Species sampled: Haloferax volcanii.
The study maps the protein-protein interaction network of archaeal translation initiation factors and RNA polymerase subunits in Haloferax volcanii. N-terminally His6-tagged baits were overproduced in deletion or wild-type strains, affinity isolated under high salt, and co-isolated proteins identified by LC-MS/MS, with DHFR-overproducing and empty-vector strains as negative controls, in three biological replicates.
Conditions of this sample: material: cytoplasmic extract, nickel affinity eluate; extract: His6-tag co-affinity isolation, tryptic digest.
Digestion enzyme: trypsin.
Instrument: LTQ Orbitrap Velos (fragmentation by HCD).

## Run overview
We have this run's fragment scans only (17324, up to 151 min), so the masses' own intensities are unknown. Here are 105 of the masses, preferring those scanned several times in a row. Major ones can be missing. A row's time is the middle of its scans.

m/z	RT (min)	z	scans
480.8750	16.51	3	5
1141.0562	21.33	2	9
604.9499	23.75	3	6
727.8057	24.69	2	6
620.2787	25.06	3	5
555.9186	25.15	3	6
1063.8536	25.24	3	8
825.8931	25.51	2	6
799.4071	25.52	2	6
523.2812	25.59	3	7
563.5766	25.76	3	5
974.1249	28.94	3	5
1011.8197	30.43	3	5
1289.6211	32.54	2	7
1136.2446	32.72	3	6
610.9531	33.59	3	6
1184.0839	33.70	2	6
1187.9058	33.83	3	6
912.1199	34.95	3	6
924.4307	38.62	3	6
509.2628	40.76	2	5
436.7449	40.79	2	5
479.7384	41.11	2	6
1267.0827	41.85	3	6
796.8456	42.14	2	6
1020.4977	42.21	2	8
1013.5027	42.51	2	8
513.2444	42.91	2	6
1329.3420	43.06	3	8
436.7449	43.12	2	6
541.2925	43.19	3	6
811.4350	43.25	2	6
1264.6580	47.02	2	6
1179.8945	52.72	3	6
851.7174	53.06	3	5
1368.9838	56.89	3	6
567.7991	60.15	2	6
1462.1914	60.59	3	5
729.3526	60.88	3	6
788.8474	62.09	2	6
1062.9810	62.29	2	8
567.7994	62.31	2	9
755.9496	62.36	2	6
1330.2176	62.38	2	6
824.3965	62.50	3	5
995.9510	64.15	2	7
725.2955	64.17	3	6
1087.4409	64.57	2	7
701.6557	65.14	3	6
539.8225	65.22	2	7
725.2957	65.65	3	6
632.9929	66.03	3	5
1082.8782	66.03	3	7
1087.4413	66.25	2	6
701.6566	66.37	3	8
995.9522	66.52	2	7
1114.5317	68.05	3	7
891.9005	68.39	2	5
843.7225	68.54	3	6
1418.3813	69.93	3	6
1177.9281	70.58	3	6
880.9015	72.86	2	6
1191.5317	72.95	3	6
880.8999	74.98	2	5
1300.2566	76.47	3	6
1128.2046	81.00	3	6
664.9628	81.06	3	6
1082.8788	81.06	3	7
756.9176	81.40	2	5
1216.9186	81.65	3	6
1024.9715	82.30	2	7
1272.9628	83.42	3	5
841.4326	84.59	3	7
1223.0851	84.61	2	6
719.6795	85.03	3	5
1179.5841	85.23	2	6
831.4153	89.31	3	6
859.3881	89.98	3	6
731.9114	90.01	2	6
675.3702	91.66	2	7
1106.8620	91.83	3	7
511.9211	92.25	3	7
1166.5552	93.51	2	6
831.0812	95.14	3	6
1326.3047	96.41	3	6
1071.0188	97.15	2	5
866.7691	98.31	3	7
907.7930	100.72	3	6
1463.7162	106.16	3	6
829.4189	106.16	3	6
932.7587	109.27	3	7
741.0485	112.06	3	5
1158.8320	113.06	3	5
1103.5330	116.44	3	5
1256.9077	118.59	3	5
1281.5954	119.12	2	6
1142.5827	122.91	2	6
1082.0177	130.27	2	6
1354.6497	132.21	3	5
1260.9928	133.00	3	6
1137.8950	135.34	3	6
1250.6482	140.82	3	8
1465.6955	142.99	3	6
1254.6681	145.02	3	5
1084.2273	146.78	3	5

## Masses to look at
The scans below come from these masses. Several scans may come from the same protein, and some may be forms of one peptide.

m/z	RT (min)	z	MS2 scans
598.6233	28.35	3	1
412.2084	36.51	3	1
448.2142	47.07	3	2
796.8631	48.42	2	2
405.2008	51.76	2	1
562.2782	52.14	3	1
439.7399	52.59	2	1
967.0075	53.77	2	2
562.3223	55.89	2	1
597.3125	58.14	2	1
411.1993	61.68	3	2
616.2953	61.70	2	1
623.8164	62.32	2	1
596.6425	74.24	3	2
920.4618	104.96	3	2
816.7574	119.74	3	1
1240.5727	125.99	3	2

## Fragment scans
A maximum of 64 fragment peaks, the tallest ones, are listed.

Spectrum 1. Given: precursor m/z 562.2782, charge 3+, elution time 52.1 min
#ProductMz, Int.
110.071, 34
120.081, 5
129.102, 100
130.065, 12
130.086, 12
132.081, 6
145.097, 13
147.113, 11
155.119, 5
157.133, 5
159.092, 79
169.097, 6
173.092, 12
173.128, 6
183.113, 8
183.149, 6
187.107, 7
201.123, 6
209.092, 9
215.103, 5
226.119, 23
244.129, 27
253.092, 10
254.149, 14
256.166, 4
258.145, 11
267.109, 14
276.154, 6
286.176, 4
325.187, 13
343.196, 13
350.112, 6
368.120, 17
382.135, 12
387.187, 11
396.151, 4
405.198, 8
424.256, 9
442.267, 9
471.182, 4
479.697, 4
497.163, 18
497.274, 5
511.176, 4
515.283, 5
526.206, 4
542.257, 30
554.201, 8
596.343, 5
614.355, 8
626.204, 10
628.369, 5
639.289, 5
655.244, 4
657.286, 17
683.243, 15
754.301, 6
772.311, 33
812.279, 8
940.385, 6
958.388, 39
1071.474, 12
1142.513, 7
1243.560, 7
Candidate: VDKVTALWDDHEEK 99%
From: Nucleoside phosphorylase (JK351_09415, A0A8T5CBE3)
Fragment ions:
  110.071 immonium H
  129.102 y1-H2O
  130.086 y1-NH3
  145.097 int(TA-CO)
  147.113 y1
  159.092 immonium W
  173.092 int(TA)
  173.128 int(VT-CO)
  183.113 int(VT-H2O)
  187.107 a2
  201.123 int(VT)
  215.103 b2
  244.129 int(DK)
  253.092 int(DH)
  258.145 y2-H2O
  267.109 int(HE)
  276.154 y2
  286.176 int(TAL)
  325.187 b3-H2O
  343.196 b3
  368.120 int(DDH)
  382.135 int(DHE)
  387.187 y3-H2O
  396.151 int(HEE)
  405.198 y3
  424.256 b4-H2O
  442.267 b4
  471.182 y7-NH3^2+
  479.697 y7^2+
  497.163 int(DDHE)
  511.176 int(DHEE)
  542.257 y4
  554.201 int(WDDH)
  596.343 b6-H2O
  614.355 b6
  657.286 y5
  754.301 y6-H2O
  772.311 y6
  940.385 y7-H2O
  958.388 y7
  1071.474 y8
  1142.513 y9
  1243.560 y10

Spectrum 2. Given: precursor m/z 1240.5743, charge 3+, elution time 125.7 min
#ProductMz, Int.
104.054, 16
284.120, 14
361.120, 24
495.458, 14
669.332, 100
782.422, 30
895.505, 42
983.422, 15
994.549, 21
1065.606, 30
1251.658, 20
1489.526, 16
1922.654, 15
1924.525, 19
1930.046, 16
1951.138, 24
Candidate: MNDSEDPNDEVQYHLEVGPADLADAVLLPGNPER 60%
From: Nucleoside phosphorylase (JK351_09415, A0A8T5CBE3), if the peptide is right
Fragment ions:
  104.054 immonium M
  361.120 b3
  669.332 y6
  782.422 y7
  895.505 y8
  994.549 y9
  1065.606 y10
  1251.658 y12

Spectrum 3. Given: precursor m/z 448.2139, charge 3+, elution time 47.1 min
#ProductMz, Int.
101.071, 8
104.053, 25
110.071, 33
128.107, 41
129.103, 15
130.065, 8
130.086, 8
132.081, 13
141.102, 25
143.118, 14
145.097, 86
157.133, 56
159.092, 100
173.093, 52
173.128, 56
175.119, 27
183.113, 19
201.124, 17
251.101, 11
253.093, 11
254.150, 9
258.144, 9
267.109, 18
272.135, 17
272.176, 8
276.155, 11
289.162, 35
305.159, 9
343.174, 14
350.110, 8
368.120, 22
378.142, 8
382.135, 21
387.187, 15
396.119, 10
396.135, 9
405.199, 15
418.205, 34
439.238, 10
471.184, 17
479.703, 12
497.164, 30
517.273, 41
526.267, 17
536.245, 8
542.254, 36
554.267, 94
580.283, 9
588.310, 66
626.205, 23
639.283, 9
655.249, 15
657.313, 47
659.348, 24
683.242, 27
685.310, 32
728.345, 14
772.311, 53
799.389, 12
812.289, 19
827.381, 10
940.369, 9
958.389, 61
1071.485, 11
Relative to scan 1, this peptide measures about 342.19 Da lighter. Recurring here: scan 1's y2, y3, y4, y6, y7, y7^2+ and y8.
Candidate: VTALWDDHEEK 99%
From: Nucleoside phosphorylase (JK351_09415, A0A8T5CBE3)
Fragment ions:
  110.071 immonium H
  129.103 y1-H2O
  130.086 y1-NH3
  159.092 immonium W
  173.128 a2
  183.113 b2-H2O
  201.124 b2
  254.150 b3-H2O
  258.144 y2-H2O
  276.155 y2
  368.120 int(DDH)
  378.142 y6-NH3^2+
  382.135 int(DHE)
  387.187 y3-H2O
  405.199 y3
  471.184 y7-NH3^2+
  479.703 y7^2+
  497.164 int(DDHE)
  536.245 y8^2+
  542.254 y4
  639.283 y5-H2O
  772.311 y6
  940.369 y7-H2O
  958.389 y7
  1071.485 y8
Probably mixed in: DARPNMAAVENR (3+), giving y1 175.119, y2 289.162, b3 343.174, y3 418.205, y4 517.273, b5 554.267, y5 588.310, y6 659.348, b6 685.310, b8 827.381

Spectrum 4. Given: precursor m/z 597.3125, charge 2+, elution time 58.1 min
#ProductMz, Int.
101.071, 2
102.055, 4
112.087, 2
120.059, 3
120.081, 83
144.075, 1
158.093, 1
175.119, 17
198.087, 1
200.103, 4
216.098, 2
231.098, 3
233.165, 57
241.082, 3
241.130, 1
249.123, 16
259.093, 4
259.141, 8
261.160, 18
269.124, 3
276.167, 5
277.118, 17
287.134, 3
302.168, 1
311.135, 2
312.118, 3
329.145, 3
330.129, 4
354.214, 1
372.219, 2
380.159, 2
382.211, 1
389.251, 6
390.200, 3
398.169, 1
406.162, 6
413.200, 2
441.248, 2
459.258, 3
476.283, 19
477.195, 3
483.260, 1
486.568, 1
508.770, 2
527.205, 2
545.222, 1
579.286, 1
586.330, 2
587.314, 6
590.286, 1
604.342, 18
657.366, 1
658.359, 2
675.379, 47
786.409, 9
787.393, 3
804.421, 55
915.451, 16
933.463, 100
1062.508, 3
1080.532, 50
Candidate: IFEEAQSLTR 99%
From: Uncharacterized protein (JK351_12400, A0A8T5CMQ5)
Fragment ions:
  101.071 immonium Q
  102.055 immonium E
  112.087 immonium R-NH3
  120.081 immonium F
  158.093 y1-NH3
  175.119 y1
  198.087 int(QS-H2O)
  200.103 int(AQ)
  216.098 int(QS)
  231.098 int(EE-CO)
  233.165 a2
  241.082 int(EE-H2O)
  249.123 int(FE-CO)
  259.093 int(EE)
  259.141 y2-NH3
  261.160 b2
  269.124 int(AQS-H2O)
  276.167 y2
  277.118 int(FE)
  287.134 int(AQS)
  302.168 int(SLT)
  311.135 int(EAQ-H2O)
  312.118 int(EEA-H2O)
  329.145 int(EAQ)
  330.129 int(EEA)
  389.251 y3
  390.200 b3
  406.162 int(FEE)
  459.258 y4-NH3
  476.283 y4
  477.195 int(FEEA)
  586.330 y5-H2O
  587.314 y5-NH3
  590.286 b5
  604.342 y5
  657.366 y6-H2O
  675.379 y6
  786.409 y7-H2O
  787.393 y7-NH3
  804.421 y7
  915.451 y8-H2O
  933.463 y8
  1080.532 y9

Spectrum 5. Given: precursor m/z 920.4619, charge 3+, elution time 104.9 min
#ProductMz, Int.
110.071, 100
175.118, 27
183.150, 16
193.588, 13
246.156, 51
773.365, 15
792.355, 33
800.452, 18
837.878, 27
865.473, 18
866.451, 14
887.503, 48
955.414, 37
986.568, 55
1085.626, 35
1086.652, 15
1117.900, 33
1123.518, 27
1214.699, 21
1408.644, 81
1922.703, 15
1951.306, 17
Candidate: EYVREDYPAVADHEVVSALVAAAER 90%
From: Nucleoside phosphorylase (JK351_09415, A0A8T5CBE3)
Fragment ions:
  110.071 immonium H
  175.118 y1
  773.365 b13^2+
  792.355 b6
  800.452 y8
  837.878 b14^2+
  887.503 y9
  955.414 b7
  986.568 y10
  1085.626 y11
  1123.518 b9
  1408.644 b12

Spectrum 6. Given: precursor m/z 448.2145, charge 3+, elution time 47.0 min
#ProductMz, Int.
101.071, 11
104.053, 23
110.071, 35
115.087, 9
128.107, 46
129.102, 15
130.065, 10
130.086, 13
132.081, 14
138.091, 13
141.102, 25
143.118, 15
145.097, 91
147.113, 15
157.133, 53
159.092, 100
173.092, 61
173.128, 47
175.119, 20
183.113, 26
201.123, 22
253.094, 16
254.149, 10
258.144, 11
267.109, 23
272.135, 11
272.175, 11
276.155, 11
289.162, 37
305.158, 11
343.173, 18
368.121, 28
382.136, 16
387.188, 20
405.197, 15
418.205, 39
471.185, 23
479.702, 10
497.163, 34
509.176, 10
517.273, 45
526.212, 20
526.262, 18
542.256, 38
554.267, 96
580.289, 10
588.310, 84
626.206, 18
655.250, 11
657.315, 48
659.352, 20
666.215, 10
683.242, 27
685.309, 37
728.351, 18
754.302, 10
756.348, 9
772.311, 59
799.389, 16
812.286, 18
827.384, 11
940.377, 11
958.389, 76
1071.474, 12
The same precursor as scan 3 and at about the same time. Shared peaks include scan 3's b2, y2, y3, y4, y6, y7, y7^2+ and y8.
Candidate: VTALWDDHEEK 99%
From: Nucleoside phosphorylase (JK351_09415, A0A8T5CBE3)
Fragment ions:
  110.071 immonium H
  129.102 y1-H2O
  130.086 y1-NH3
  147.113 y1
  159.092 immonium W
  173.128 a2
  183.113 b2-H2O
  201.123 b2
  254.149 b3-H2O
  258.144 y2-H2O
  276.155 y2
  368.121 int(DDH)
  382.136 int(DHE)
  387.188 y3-H2O
  405.197 y3
  471.185 y7-NH3^2+
  479.702 y7^2+
  497.163 int(DDHE)
  542.256 y4
  754.302 y6-H2O
  772.311 y6
  940.377 y7-H2O
  958.389 y7
  1071.474 y8
Probably mixed in: DARPNMAAVENR (3+), giving y1 175.119, y2 289.162, b3 343.173, y3 418.205, y4 517.273, b5 554.267, y5 588.310, y6 659.352, b6 685.309, b7 756.348, b8 827.384

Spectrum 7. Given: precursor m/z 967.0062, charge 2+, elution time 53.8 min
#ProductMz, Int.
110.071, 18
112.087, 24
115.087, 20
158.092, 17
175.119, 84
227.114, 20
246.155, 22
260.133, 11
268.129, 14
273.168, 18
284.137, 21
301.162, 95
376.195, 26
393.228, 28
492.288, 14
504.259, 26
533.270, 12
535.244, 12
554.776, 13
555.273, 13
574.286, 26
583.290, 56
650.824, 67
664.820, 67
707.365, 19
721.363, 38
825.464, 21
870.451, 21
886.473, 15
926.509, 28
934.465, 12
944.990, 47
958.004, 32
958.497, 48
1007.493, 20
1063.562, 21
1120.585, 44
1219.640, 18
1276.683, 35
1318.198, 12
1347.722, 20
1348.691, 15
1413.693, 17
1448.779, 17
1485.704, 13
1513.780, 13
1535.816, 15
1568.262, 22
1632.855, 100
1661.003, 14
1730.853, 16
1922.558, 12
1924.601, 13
Candidate: GSRPSTAGVGHTGYLVFAR 99%
From: Methyltransferase domain-containing protein (JK351_01380, A0A8T5C6P6)
Fragment ions:
  110.071 immonium H
  112.087 immonium R-NH3
  158.092 y1-NH3
  175.119 y1
  246.155 y2
  273.168 a3
  284.137 b3-NH3
  301.162 b3
  376.195 y3-NH3
  393.228 y3
  492.288 y4
  504.259 b11^2+
  554.776 b12^2+
  555.273 b12^2+ isotope
  574.286 b13-H2O^2+
  583.290 b13^2+
  664.820 b14^2+
  721.363 b15^2+
  825.464 y7
  870.451 b10
  886.473 y17-NH3^2+
  926.509 y8
  958.004 precursor-H2O^2+
  958.497 precursor-NH3^2+
  1007.493 b11
  1063.562 y9
  1120.585 y10
  1219.640 y11
  1276.683 y12
  1347.722 y13
  1448.779 y14
  1535.816 y15
  1632.855 y16

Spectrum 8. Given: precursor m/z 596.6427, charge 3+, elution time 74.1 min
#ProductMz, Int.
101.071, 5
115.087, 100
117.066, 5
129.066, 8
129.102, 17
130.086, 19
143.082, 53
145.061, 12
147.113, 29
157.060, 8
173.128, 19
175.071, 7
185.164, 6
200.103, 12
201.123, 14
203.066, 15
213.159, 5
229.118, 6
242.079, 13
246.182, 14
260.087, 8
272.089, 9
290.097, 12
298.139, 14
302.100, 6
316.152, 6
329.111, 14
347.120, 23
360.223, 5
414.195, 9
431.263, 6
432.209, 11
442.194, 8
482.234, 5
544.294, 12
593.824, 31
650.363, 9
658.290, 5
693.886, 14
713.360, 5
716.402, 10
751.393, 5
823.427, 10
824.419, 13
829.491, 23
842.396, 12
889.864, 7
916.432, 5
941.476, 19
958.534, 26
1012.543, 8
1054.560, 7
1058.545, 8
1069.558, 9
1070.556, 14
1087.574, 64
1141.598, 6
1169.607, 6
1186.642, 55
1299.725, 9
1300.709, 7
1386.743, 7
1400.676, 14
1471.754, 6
Candidate: AAGSDSLVEELREANVK 99%
From: Nucleoside phosphorylase (JK351_09415, A0A8T5CBE3)
Fragment ions:
  101.071 int(AG-CO)
  115.087 a2
  117.066 int(GS-CO)
  129.066 int(AG)
  129.102 y1-H2O
  130.086 y1-NH3
  143.082 b2
  145.061 int(GS)
  147.113 y1
  173.128 int(SL-CO)
  175.071 int(SD-CO)
  185.164 int(LV-CO)
  200.103 b3
  201.123 int(SL)
  203.066 int(SD)
  213.159 int(LV)
  229.118 int(VE)
  242.079 int(GSD-H2O)
  246.182 y2
  260.087 int(GSD)
  272.089 int(SDS-H2O)
  290.097 int(SDS)
  298.139 int(DSL-H2O)
  316.152 int(DSL)
  347.120 int(GSDS)
  360.223 y3
  414.195 int(EANV)
  431.263 y4
  544.294 y9^2+
  593.824 y10^2+
  650.363 y11^2+
  693.886 y12^2+
  716.402 y6
  751.393 y13^2+
  823.427 y15^2+
  829.491 y7
  958.534 y8
  1069.558 y9-H2O
  1070.556 y9-NH3
  1087.574 y9
  1169.607 y10-NH3
  1186.642 y10
  1299.725 y11
  1386.743 y12

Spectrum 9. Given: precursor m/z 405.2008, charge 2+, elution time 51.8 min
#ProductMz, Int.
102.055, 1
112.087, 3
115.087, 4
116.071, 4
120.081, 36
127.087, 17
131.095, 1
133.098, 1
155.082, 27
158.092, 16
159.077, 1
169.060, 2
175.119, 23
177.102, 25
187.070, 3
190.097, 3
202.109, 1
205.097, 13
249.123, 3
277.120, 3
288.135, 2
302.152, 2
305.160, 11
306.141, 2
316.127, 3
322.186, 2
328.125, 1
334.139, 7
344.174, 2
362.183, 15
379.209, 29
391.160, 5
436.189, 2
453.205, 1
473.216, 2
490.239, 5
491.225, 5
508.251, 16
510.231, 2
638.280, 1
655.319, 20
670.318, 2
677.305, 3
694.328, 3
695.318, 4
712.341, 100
Candidate: PGFEGFR 99%
From: Nucleoside phosphorylase (JK351_09415, A0A8T5CBE3)
Fragment ions:
  102.055 immonium E
  112.087 immonium R-NH3
  120.081 immonium F
  127.087 a2
  155.082 b2
  158.092 y1-NH3
  159.077 int(EG-CO)
  169.060 int(EG-H2O)
  175.119 y1
  177.102 int(GF-CO)
  187.070 int(EG)
  205.097 int(GF)
  249.123 int(FE-CO)
  277.120 int(FE)
  302.152 b3
  305.160 y2-NH3
  316.127 int(GFE-H2O)
  322.186 y2
  334.139 int(GFE)
  362.183 y3-NH3
  379.209 y3
  391.160 int(GFEG)
  490.239 y4-H2O
  491.225 y4-NH3
  508.251 y4
  655.319 y5
  694.328 y6-H2O
  695.318 y6-NH3
  712.341 y6

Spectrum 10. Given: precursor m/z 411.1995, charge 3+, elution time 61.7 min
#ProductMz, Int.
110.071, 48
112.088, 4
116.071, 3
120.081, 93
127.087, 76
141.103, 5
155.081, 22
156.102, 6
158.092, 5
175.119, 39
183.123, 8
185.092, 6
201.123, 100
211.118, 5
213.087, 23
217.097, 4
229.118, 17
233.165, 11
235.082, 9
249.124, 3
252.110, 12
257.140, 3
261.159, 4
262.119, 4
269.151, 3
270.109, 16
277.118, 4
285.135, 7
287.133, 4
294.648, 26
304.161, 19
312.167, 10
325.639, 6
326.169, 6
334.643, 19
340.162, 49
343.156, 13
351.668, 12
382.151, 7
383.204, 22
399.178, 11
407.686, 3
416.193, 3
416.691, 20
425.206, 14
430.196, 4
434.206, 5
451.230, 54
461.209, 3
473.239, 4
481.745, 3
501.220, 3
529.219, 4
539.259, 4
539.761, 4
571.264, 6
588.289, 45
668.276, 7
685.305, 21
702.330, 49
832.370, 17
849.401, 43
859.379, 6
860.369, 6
Candidate: GPDLFNHFER 99%
From: Methyltransferase domain-containing protein (JK351_01380, A0A8T5C6P6)
Fragment ions:
  110.071 immonium H
  112.088 immonium R-NH3
  120.081 immonium F
  127.087 a2
  155.081 b2
  158.092 y1-NH3
  175.119 y1
  185.092 int(PD-CO)
  201.123 int(DL-CO)
  213.087 int(PD)
  229.118 int(DL)
  233.165 int(LF-CO)
  249.124 int(FE-CO)
  252.110 int(NH)
  257.140 int(HF-CO)
  261.159 int(LF)
  262.119 int(FN)
  270.109 b3
  277.118 int(FE)
  285.135 int(HF)
  287.133 y2-NH3
  294.648 y4^2+
  304.161 y2
  326.169 int(PDL)
  343.156 y5-NH3^2+
  351.668 y5^2+
  399.178 int(FNH)
  416.691 y6-NH3^2+
  425.206 y6^2+
  434.206 y3-NH3
  451.230 y3
  473.239 int(PDLF)
  481.745 y7^2+
  539.259 y8^2+
  539.761 y8^2+ isotope
  571.264 y4-NH3
  588.289 y4
  685.305 y5-NH3
  702.330 y5
  832.370 y6-NH3
  849.401 y6

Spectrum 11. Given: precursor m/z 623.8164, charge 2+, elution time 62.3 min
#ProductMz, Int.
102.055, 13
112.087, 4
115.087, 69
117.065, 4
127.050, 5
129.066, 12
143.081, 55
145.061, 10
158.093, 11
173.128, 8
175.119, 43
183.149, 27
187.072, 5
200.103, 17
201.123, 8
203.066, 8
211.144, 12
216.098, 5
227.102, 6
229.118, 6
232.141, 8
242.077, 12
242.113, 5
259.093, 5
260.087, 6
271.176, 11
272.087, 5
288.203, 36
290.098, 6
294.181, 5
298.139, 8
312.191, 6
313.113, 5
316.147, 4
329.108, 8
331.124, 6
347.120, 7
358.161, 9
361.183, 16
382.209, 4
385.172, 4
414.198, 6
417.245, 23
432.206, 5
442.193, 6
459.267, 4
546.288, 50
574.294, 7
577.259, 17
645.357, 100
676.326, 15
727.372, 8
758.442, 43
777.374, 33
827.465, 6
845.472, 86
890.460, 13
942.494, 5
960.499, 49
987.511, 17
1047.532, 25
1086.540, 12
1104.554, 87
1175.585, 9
Compared with scan 8, this peptide measures about 541.29 Da lighter. Recurring here: scan 8's b2 and b3. Shifted by that mass: scan 8's y6 to 175.119 (y1 here), y7 to 288.203 (y2 here), y8 to 417.245 (y3 here), y9 to 546.288 (y4 here), y10 to 645.357 (y5 here).
Candidate: AAGSDSLVEELR 99%
From: Nucleoside phosphorylase (JK351_09415, A0A8T5CBE3)
Fragment ions:
  102.055 immonium E
  112.087 immonium R-NH3
  115.087 a2
  117.065 int(GS-CO)
  127.050 int(GS-H2O)
  143.081 b2
  145.061 int(GS)
  158.093 y1-NH3
  173.128 int(SL-CO)
  175.119 y1
  200.103 b3
  201.123 int(SL)
  203.066 int(SD)
  216.098 int(AGS)
  229.118 int(VE)
  242.077 int(GSD-H2O)
  259.093 int(EE)
  260.087 int(GSD)
  271.176 y2-NH3
  272.087 int(SDS-H2O)
  288.203 y2
  290.098 int(SDS)
  331.124 int(AGSD)
  347.120 int(GSDS)
  358.161 int(VEE)
  417.245 y3
  546.288 y4
  645.357 y5
  758.442 y6
  827.465 y7-H2O
  845.472 y7
  942.494 y8-H2O
  960.499 y8
  1047.532 y9
  1086.540 y10-H2O
  1104.554 y10
  1175.585 y11
Probably mixed in: AGEPLTVTDEGR (2+), giving b2 129.066, y2 232.141, y3 361.183, y5 577.259, y6 676.326, y7 777.374, y8 890.460, y9 987.511

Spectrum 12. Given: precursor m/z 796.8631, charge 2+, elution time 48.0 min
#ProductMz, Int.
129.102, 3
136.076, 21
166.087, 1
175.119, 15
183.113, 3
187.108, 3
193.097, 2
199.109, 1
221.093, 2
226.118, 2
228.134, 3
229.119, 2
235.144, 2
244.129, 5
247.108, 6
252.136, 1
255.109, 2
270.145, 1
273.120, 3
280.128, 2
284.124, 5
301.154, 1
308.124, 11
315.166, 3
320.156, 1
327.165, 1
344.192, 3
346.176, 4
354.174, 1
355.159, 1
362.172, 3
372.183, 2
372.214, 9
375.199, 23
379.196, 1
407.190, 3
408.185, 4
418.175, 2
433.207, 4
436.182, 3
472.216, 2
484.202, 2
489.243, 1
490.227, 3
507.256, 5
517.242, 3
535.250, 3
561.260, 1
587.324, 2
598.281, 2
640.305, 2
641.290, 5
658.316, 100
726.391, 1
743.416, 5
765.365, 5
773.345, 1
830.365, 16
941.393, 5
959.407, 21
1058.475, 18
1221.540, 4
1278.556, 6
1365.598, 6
Candidate: unassigned

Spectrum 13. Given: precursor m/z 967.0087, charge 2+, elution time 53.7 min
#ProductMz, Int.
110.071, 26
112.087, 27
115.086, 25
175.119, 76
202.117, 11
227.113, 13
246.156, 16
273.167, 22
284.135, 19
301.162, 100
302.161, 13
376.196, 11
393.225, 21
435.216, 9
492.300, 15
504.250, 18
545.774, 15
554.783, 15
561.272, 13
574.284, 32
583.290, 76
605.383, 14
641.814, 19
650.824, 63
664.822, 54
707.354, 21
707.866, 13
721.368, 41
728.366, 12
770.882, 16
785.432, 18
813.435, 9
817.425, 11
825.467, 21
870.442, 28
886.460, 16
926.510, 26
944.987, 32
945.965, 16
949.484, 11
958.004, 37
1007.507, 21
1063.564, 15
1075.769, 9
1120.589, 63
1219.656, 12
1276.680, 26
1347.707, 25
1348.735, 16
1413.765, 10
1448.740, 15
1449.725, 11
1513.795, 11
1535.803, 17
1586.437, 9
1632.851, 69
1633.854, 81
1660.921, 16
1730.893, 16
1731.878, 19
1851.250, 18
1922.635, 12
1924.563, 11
The same precursor as scan 7 and at about the same time. Recurring here: scan 7's y8, y9, y10, y11, y12, y13, y15 and y16.
Candidate: GSRPSTAGVGHTGYLVFAR 99%
From: Methyltransferase domain-containing protein (JK351_01380, A0A8T5C6P6)
Fragment ions:
  110.071 immonium H
  112.087 immonium R-NH3
  175.119 y1
  246.156 y2
  273.167 a3
  284.135 b3-NH3
  301.162 b3
  376.196 y3-NH3
  393.225 y3
  492.300 y4
  504.250 b11^2+
  545.774 b12-H2O^2+
  554.783 b12^2+
  574.284 b13-H2O^2+
  583.290 b13^2+
  605.383 y5
  664.822 b14^2+
  721.368 b15^2+
  770.882 b16^2+
  785.432 a9
  813.435 b9
  825.467 y7
  870.442 b10
  886.460 y17-NH3^2+
  926.510 y8
  958.004 precursor-H2O^2+
  1007.507 b11
  1063.564 y9
  1120.589 y10
  1219.656 y11
  1276.680 y12
  1347.707 y13
  1448.740 y14
  1535.803 y15
  1632.851 y16
  1633.854 y16 isotope

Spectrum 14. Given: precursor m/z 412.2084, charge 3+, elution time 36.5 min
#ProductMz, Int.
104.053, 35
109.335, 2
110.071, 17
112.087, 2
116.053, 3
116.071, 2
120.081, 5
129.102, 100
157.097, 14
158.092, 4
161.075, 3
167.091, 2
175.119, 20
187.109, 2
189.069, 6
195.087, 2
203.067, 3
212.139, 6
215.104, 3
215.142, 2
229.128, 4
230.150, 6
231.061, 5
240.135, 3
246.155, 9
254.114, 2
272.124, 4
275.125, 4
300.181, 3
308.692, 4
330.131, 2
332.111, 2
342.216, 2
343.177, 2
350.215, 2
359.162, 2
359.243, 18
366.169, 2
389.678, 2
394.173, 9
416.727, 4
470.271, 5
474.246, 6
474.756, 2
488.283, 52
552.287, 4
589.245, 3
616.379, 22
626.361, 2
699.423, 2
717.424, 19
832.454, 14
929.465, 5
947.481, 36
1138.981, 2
Candidate: MGVDDTKELAR 99%
From: Ferredoxin--nitrite reductase (FQA18_02745, A0A6C0UWV4)
Fragment ions:
  104.053 immonium M
  112.087 immonium R-NH3
  129.102 int(GV-CO)
  157.097 int(GV)
  158.092 y1-NH3
  161.075 a2
  175.119 y1
  187.109 int(VD-CO)
  189.069 b2
  203.067 int(DD-CO)
  212.139 int(TK-H2O)
  215.104 int(VD)
  229.128 y2-NH3
  230.150 int(TK)
  231.061 int(DD)
  246.155 y2
  272.124 int(GVD)
  300.181 y5-NH3^2+
  308.692 y5^2+
  330.131 int(VDD)
  332.111 int(DDT)
  342.216 y3-NH3
  350.215 y6-H2O^2+
  359.243 y3
  416.727 y7^2+
  470.271 y4-H2O
  474.246 y8^2+
  488.283 y4
  552.287 y10^2+
  616.379 y5
  699.423 y6-H2O
  717.424 y6
  832.454 y7
  929.465 y8-H2O
  947.481 y8

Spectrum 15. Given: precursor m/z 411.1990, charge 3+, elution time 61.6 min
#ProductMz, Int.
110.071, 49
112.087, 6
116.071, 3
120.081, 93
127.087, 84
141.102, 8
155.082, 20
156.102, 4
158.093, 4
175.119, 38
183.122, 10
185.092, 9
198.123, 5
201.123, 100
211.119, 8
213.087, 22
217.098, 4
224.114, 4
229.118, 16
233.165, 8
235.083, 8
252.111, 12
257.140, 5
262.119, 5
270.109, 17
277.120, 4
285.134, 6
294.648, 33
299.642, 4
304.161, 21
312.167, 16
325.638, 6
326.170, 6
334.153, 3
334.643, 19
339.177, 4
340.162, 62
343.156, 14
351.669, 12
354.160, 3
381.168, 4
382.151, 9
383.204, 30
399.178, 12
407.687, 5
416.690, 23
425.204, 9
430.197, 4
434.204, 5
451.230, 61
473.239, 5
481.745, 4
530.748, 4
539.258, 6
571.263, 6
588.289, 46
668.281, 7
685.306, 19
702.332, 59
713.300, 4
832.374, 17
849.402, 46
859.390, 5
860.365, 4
The same precursor as scan 10 and at about the same time. The peaks in common include scan 10's y4, y4^2+, y5, y5^2+, y6, y6^2+, y7^2+ and y8^2+.
Candidate: GPDLFNHFER 99%
From: Methyltransferase domain-containing protein (JK351_01380, A0A8T5C6P6)
Fragment ions:
  110.071 immonium H
  112.087 immonium R-NH3
  120.081 immonium F
  127.087 a2
  155.082 b2
  158.093 y1-NH3
  175.119 y1
  185.092 int(PD-CO)
  201.123 int(DL-CO)
  213.087 int(PD)
  224.114 int(NH-CO)
  229.118 int(DL)
  252.111 int(NH)
  257.140 int(HF-CO)
  262.119 int(FN)
  270.109 b3
  277.120 int(FE)
  285.134 int(HF)
  294.648 y4^2+
  304.161 y2
  326.170 int(PDL)
  343.156 y5-NH3^2+
  351.669 y5^2+
  399.178 int(FNH)
  416.690 y6-NH3^2+
  425.204 y6^2+
  434.204 y3-NH3
  451.230 y3
  473.239 int(PDLF)
  481.745 y7^2+
  530.748 y8-NH3^2+
  539.258 y8^2+
  571.263 y4-NH3
  588.289 y4
  685.306 y5-NH3
  702.332 y5
  832.374 y6-NH3
  849.402 y6

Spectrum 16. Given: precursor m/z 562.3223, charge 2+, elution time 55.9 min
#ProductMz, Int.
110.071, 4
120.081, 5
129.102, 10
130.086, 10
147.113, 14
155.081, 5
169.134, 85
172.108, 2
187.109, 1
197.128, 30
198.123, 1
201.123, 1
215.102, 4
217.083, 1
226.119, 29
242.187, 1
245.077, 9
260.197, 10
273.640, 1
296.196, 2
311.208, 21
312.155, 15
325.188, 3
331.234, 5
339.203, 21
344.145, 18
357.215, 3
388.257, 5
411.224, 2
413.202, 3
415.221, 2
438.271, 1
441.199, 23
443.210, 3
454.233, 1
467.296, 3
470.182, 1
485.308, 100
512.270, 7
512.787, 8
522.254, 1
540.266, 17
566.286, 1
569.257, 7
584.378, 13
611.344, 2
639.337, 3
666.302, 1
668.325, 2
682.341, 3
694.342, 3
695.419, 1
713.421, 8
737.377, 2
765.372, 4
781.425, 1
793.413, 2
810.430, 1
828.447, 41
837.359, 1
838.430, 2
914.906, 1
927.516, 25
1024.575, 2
Candidate: VPVDEVPGAIK 99%
From: Ferredoxin--nitrite reductase (FQA18_02745, A0A6C0UWV4)
Fragment ions:
  129.102 y1-H2O
  130.086 y1-NH3
  147.113 y1
  155.081 int(PG)
  169.134 a2
  187.109 int(VD-CO)
  197.128 b2
  215.102 int(VD)
  217.083 int(DE-CO)
  226.119 int(PGA)
  242.187 y2-H2O
  245.077 int(DE)
  260.197 y2
  296.196 b3
  312.155 int(PVD)
  325.188 int(VPGA)
  331.234 y3
  339.203 int(PGAI)
  344.145 int(VDE)
  357.215 y7^2+
  388.257 y4
  411.224 b4
  441.199 int(PVDE)
  485.308 y5
  512.270 a5
  512.787 y10^2+
  522.254 b5-H2O
  540.266 b5
  584.378 y6
  611.344 a6
  639.337 b6
  713.421 y7
  793.413 b8
  810.430 y8-H2O
  828.447 y8
  927.516 y9
  1024.575 y10

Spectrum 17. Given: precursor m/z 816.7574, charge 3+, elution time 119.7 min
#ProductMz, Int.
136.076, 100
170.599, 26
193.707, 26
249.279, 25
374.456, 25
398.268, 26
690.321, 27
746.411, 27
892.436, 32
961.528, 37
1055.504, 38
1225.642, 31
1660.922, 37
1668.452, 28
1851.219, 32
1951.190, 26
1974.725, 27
Candidate: HAPDLLVTGGYVAVYSPFVEGTR 60%
From: Methyltransferase domain-containing protein (JK351_01380, A0A8T5C6P6), if the peptide is right
Fragment ions:
  136.076 immonium Y
  746.411 b7
  892.436 y8
  961.528 b10
  1055.504 y9
  1225.642 y11

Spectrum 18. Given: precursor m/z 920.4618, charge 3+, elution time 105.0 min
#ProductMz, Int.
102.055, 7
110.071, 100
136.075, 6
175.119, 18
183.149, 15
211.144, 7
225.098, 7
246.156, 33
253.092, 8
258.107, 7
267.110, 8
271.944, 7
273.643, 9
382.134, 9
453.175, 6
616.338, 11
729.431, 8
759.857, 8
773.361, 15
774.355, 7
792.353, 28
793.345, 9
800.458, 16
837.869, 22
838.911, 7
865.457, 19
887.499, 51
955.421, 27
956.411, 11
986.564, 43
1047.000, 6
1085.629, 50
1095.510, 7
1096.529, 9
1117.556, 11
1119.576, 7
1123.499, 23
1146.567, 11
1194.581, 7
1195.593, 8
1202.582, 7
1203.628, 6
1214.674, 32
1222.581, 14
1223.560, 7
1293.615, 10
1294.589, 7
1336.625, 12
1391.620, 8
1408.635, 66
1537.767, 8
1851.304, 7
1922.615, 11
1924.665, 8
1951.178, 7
The same precursor as scan 5 and at about the same time. Recurring here: scan 5's b12, b13^2+, b14^2+, y1, y8, y9, y10 and y11.
Candidate: EYVREDYPAVADHEVVSALVAAAER 99%
From: Nucleoside phosphorylase (JK351_09415, A0A8T5CBE3)
Fragment ions:
  102.055 a1
  110.071 immonium H
  136.075 immonium Y
  175.119 y1
  225.098 int(DH-CO)
  253.092 int(DH)
  267.110 int(HE)
  382.134 int(DHE)
  453.175 int(ADHE)
  616.338 y6
  729.431 y7
  773.361 b13^2+
  774.355 b6-H2O
  792.353 b6
  800.458 y8
  837.869 b14^2+
  887.499 y9
  955.421 b7
  986.564 y10
  1085.629 y11
  1095.510 a9
  1123.499 b9
  1194.581 a10
  1195.593 a10 isotope
  1214.674 y12
  1222.581 b10
  1293.615 b11
  1391.620 b12-NH3
  1408.635 b12
  1537.767 y15

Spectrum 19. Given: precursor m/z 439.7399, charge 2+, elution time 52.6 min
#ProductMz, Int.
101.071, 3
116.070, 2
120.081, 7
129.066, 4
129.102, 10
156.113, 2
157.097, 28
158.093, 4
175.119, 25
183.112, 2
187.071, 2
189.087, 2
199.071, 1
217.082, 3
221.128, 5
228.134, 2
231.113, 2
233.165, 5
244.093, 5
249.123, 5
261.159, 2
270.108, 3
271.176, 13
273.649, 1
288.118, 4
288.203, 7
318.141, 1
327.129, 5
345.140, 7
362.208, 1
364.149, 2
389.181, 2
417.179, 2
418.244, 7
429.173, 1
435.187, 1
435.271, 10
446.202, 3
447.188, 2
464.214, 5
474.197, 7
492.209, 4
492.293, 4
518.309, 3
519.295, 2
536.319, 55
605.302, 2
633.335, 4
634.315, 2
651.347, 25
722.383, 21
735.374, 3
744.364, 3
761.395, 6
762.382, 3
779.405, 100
Candidate: VGADTFIR 99%
From: Nucleoside phosphorylase (JK351_09415, A0A8T5CBE3)
Fragment ions:
  101.071 int(GA-CO)
  120.081 immonium F
  129.066 int(GA)
  129.102 a2
  157.097 b2
  158.093 y1-NH3
  175.119 y1
  187.071 int(AD)
  189.087 int(DT-CO)
  199.071 int(DT-H2O)
  217.082 int(DT)
  221.128 int(TF-CO)
  228.134 b3
  231.113 int(TF-H2O)
  233.165 int(FI-CO)
  244.093 int(GAD)
  249.123 int(TF)
  261.159 int(FI)
  270.108 int(ADT-H2O)
  271.176 y2-NH3
  288.118 int(ADT)
  288.203 y2
  345.140 int(GADT)
  362.208 int(TFI)
  364.149 int(DTF)
  418.244 y3-NH3
  435.187 int(ADTF)
  435.271 y3
  518.309 y4-H2O
  519.295 y4-NH3
  536.319 y4
  633.335 y5-H2O
  634.315 y5-NH3
  651.347 y5
  722.383 y6
  761.395 y7-H2O
  762.382 y7-NH3
  779.405 y7

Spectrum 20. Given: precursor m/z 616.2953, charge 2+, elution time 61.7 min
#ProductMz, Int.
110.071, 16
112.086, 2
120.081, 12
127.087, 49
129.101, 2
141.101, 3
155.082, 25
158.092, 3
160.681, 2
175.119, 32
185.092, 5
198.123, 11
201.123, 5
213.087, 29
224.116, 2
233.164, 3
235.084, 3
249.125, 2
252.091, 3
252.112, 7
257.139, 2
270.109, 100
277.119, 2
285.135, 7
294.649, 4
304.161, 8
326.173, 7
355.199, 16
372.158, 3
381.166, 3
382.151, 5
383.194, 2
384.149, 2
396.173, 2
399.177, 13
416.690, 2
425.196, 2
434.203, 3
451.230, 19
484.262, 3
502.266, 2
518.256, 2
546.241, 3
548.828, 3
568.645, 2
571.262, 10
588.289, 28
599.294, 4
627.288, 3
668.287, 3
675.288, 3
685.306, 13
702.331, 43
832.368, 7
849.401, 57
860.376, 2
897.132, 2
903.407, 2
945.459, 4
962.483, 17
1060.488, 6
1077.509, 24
Same neutral mass as scan 10, in a different charge state and at about the same time. The peaks in common include that scan's b2, b3, y1, y2, y3, y4, y5 and y6.
Candidate: GPDLFNHFER 99%
From: Methyltransferase domain-containing protein (JK351_01380, A0A8T5C6P6)
Fragment ions:
  110.071 immonium H
  112.086 immonium R-NH3
  120.081 immonium F
  127.087 a2
  155.082 b2
  158.092 y1-NH3
  175.119 y1
  185.092 int(PD-CO)
  213.087 int(PD)
  249.125 int(FE-CO)
  257.139 int(HF-CO)
  270.109 b3
  277.119 int(FE)
  285.135 int(HF)
  304.161 y2
  326.173 int(PDL)
  355.199 a4
  383.194 b4
  399.177 int(FNH)
  416.690 y6-NH3^2+
  434.203 y3-NH3
  451.230 y3
  571.262 y4-NH3
  588.289 y4
  685.306 y5-NH3
  702.331 y5
  832.368 y6-NH3
  849.401 y6
  945.459 y7-NH3
  962.483 y7
  1060.488 y8-NH3
  1077.509 y8

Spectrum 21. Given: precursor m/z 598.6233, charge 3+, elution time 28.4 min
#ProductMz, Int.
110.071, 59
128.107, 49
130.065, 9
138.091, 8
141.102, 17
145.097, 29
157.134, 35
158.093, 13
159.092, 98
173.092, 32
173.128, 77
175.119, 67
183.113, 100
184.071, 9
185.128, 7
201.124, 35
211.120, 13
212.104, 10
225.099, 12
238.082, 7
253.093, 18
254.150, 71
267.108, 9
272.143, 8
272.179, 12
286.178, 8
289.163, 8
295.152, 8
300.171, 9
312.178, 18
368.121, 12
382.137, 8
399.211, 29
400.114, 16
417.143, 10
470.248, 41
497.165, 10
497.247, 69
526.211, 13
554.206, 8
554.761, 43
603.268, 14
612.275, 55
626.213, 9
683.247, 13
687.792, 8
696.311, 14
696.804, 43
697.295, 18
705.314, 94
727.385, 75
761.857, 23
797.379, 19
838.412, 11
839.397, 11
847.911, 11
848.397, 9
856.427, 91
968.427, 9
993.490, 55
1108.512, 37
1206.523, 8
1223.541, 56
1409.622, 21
Relative to scan 6, the neutral mass is about 451.23 Da heavier. Recurring here: that scan's b2. Moved by the same mass: scan 6's y2 to 727.385 (y6 here), y3 to 856.427 (y7 here), y4 to 993.490 (y8 here), y6 to 1223.541 (y10 here), y7 to 1409.622 (y11 here).
Candidate: VTALWDDHEEKASHR 99%
From: Nucleoside phosphorylase (JK351_09415, A0A8T5CBE3)
Fragment ions:
  110.071 immonium H
  145.097 int(TA-CO)
  157.134 int(AL-CO)
  158.093 y1-NH3
  159.092 immonium W
  173.092 int(TA)
  173.128 a2
  175.119 y1
  183.113 b2-H2O
  185.128 int(AL)
  201.124 b2
  225.099 int(SH)
  253.093 int(DH)
  254.150 b3-H2O
  267.108 int(HE)
  272.179 int(LW-CO)
  286.178 int(TAL)
  295.152 y2-NH3
  300.171 int(LW)
  312.178 y2
  368.121 int(DDH)
  382.137 int(DHE)
  399.211 y3
  417.143 int(WDD)
  470.248 y4
  497.165 int(DDHE)
  497.247 y8^2+
  554.761 y9^2+
  603.268 y10-H2O^2+
  612.275 y10^2+
  696.311 y11-H2O^2+
  696.804 y11-NH3^2+
  705.314 y11^2+
  727.385 y6
  761.857 y12^2+
  797.379 y13^2+
  838.412 y7-H2O
  839.397 y7-NH3
  856.427 y7
  993.490 y8
  1108.512 y9
  1206.523 y10-NH3
  1223.541 y10
  1409.622 y11

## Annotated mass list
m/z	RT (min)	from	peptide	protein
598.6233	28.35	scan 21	VTALWDDHEEKASHR	Nucleoside phosphorylase (A0A8T5CBE3)
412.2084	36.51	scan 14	MGVDDTKELAR	Ferredoxin--nitrite reductase (A0A6C0UWV4)
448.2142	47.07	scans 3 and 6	VTALWDDHEEK	Nucleoside phosphorylase (A0A8T5CBE3)
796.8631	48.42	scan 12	unlabelled	-
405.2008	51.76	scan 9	PGFEGFR	Nucleoside phosphorylase (A0A8T5CBE3)
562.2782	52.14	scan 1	VDKVTALWDDHEEK	Nucleoside phosphorylase (A0A8T5CBE3)
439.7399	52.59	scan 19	VGADTFIR	Nucleoside phosphorylase (A0A8T5CBE3)
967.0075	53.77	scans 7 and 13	GSRPSTAGVGHTGYLVFAR	Methyltransferase domain-containing protein (A0A8T5C6P6)
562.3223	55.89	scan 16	VPVDEVPGAIK	Ferredoxin--nitrite reductase (A0A6C0UWV4)
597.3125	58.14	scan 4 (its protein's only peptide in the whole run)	IFEEAQSLTR	Uncharacterized protein (A0A8T5CMQ5) (rests on one peptide)
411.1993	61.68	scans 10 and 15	GPDLFNHFER	Methyltransferase domain-containing protein (A0A8T5C6P6)
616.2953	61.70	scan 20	GPDLFNHFER	Methyltransferase domain-containing protein (A0A8T5C6P6)
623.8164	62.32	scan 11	AAGSDSLVEELR	Nucleoside phosphorylase (A0A8T5CBE3)
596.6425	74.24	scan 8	AAGSDSLVEELREANVK	Nucleoside phosphorylase (A0A8T5CBE3)
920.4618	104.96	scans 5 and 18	EYVREDYPAVADHEVVSALVAAAER	Nucleoside phosphorylase (A0A8T5CBE3)
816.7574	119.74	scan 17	HAPDLLVTGGYVAVYSPFVEGTR (uncertain)	Methyltransferase domain-containing protein (A0A8T5C6P6), if the peptide is right
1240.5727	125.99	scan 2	MNDSEDPNDEVQYHLEVGPADLADAVLLPGNPER (uncertain)	Nucleoside phosphorylase (A0A8T5CBE3), if the peptide is right

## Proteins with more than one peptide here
- Scans 1, 3, 5, 6, 8, 9, 11, 18, 19 and 21: 8 peptides of Nucleoside phosphorylase (JK351_09415, A0A8T5CBE3). These scans cover residues 35-52, 88-95, 126-150 and 173-196 of its 272 residues. Scan 2 may belong here too.
- Scans 7, 10, 13, 15 and 20: 2 peptides of Methyltransferase domain-containing protein (JK351_01380, A0A8T5C6P6). These scans cover residues 53-62 and 221-239 of its 241 residues. Scan 17 may belong here too.
- Scans 14 and 16: 2 peptides of Ferredoxin--nitrite reductase (FQA18_02745, A0A6C0UWV4). These scans cover residues 345-355 and 504-514 of its 592 residues.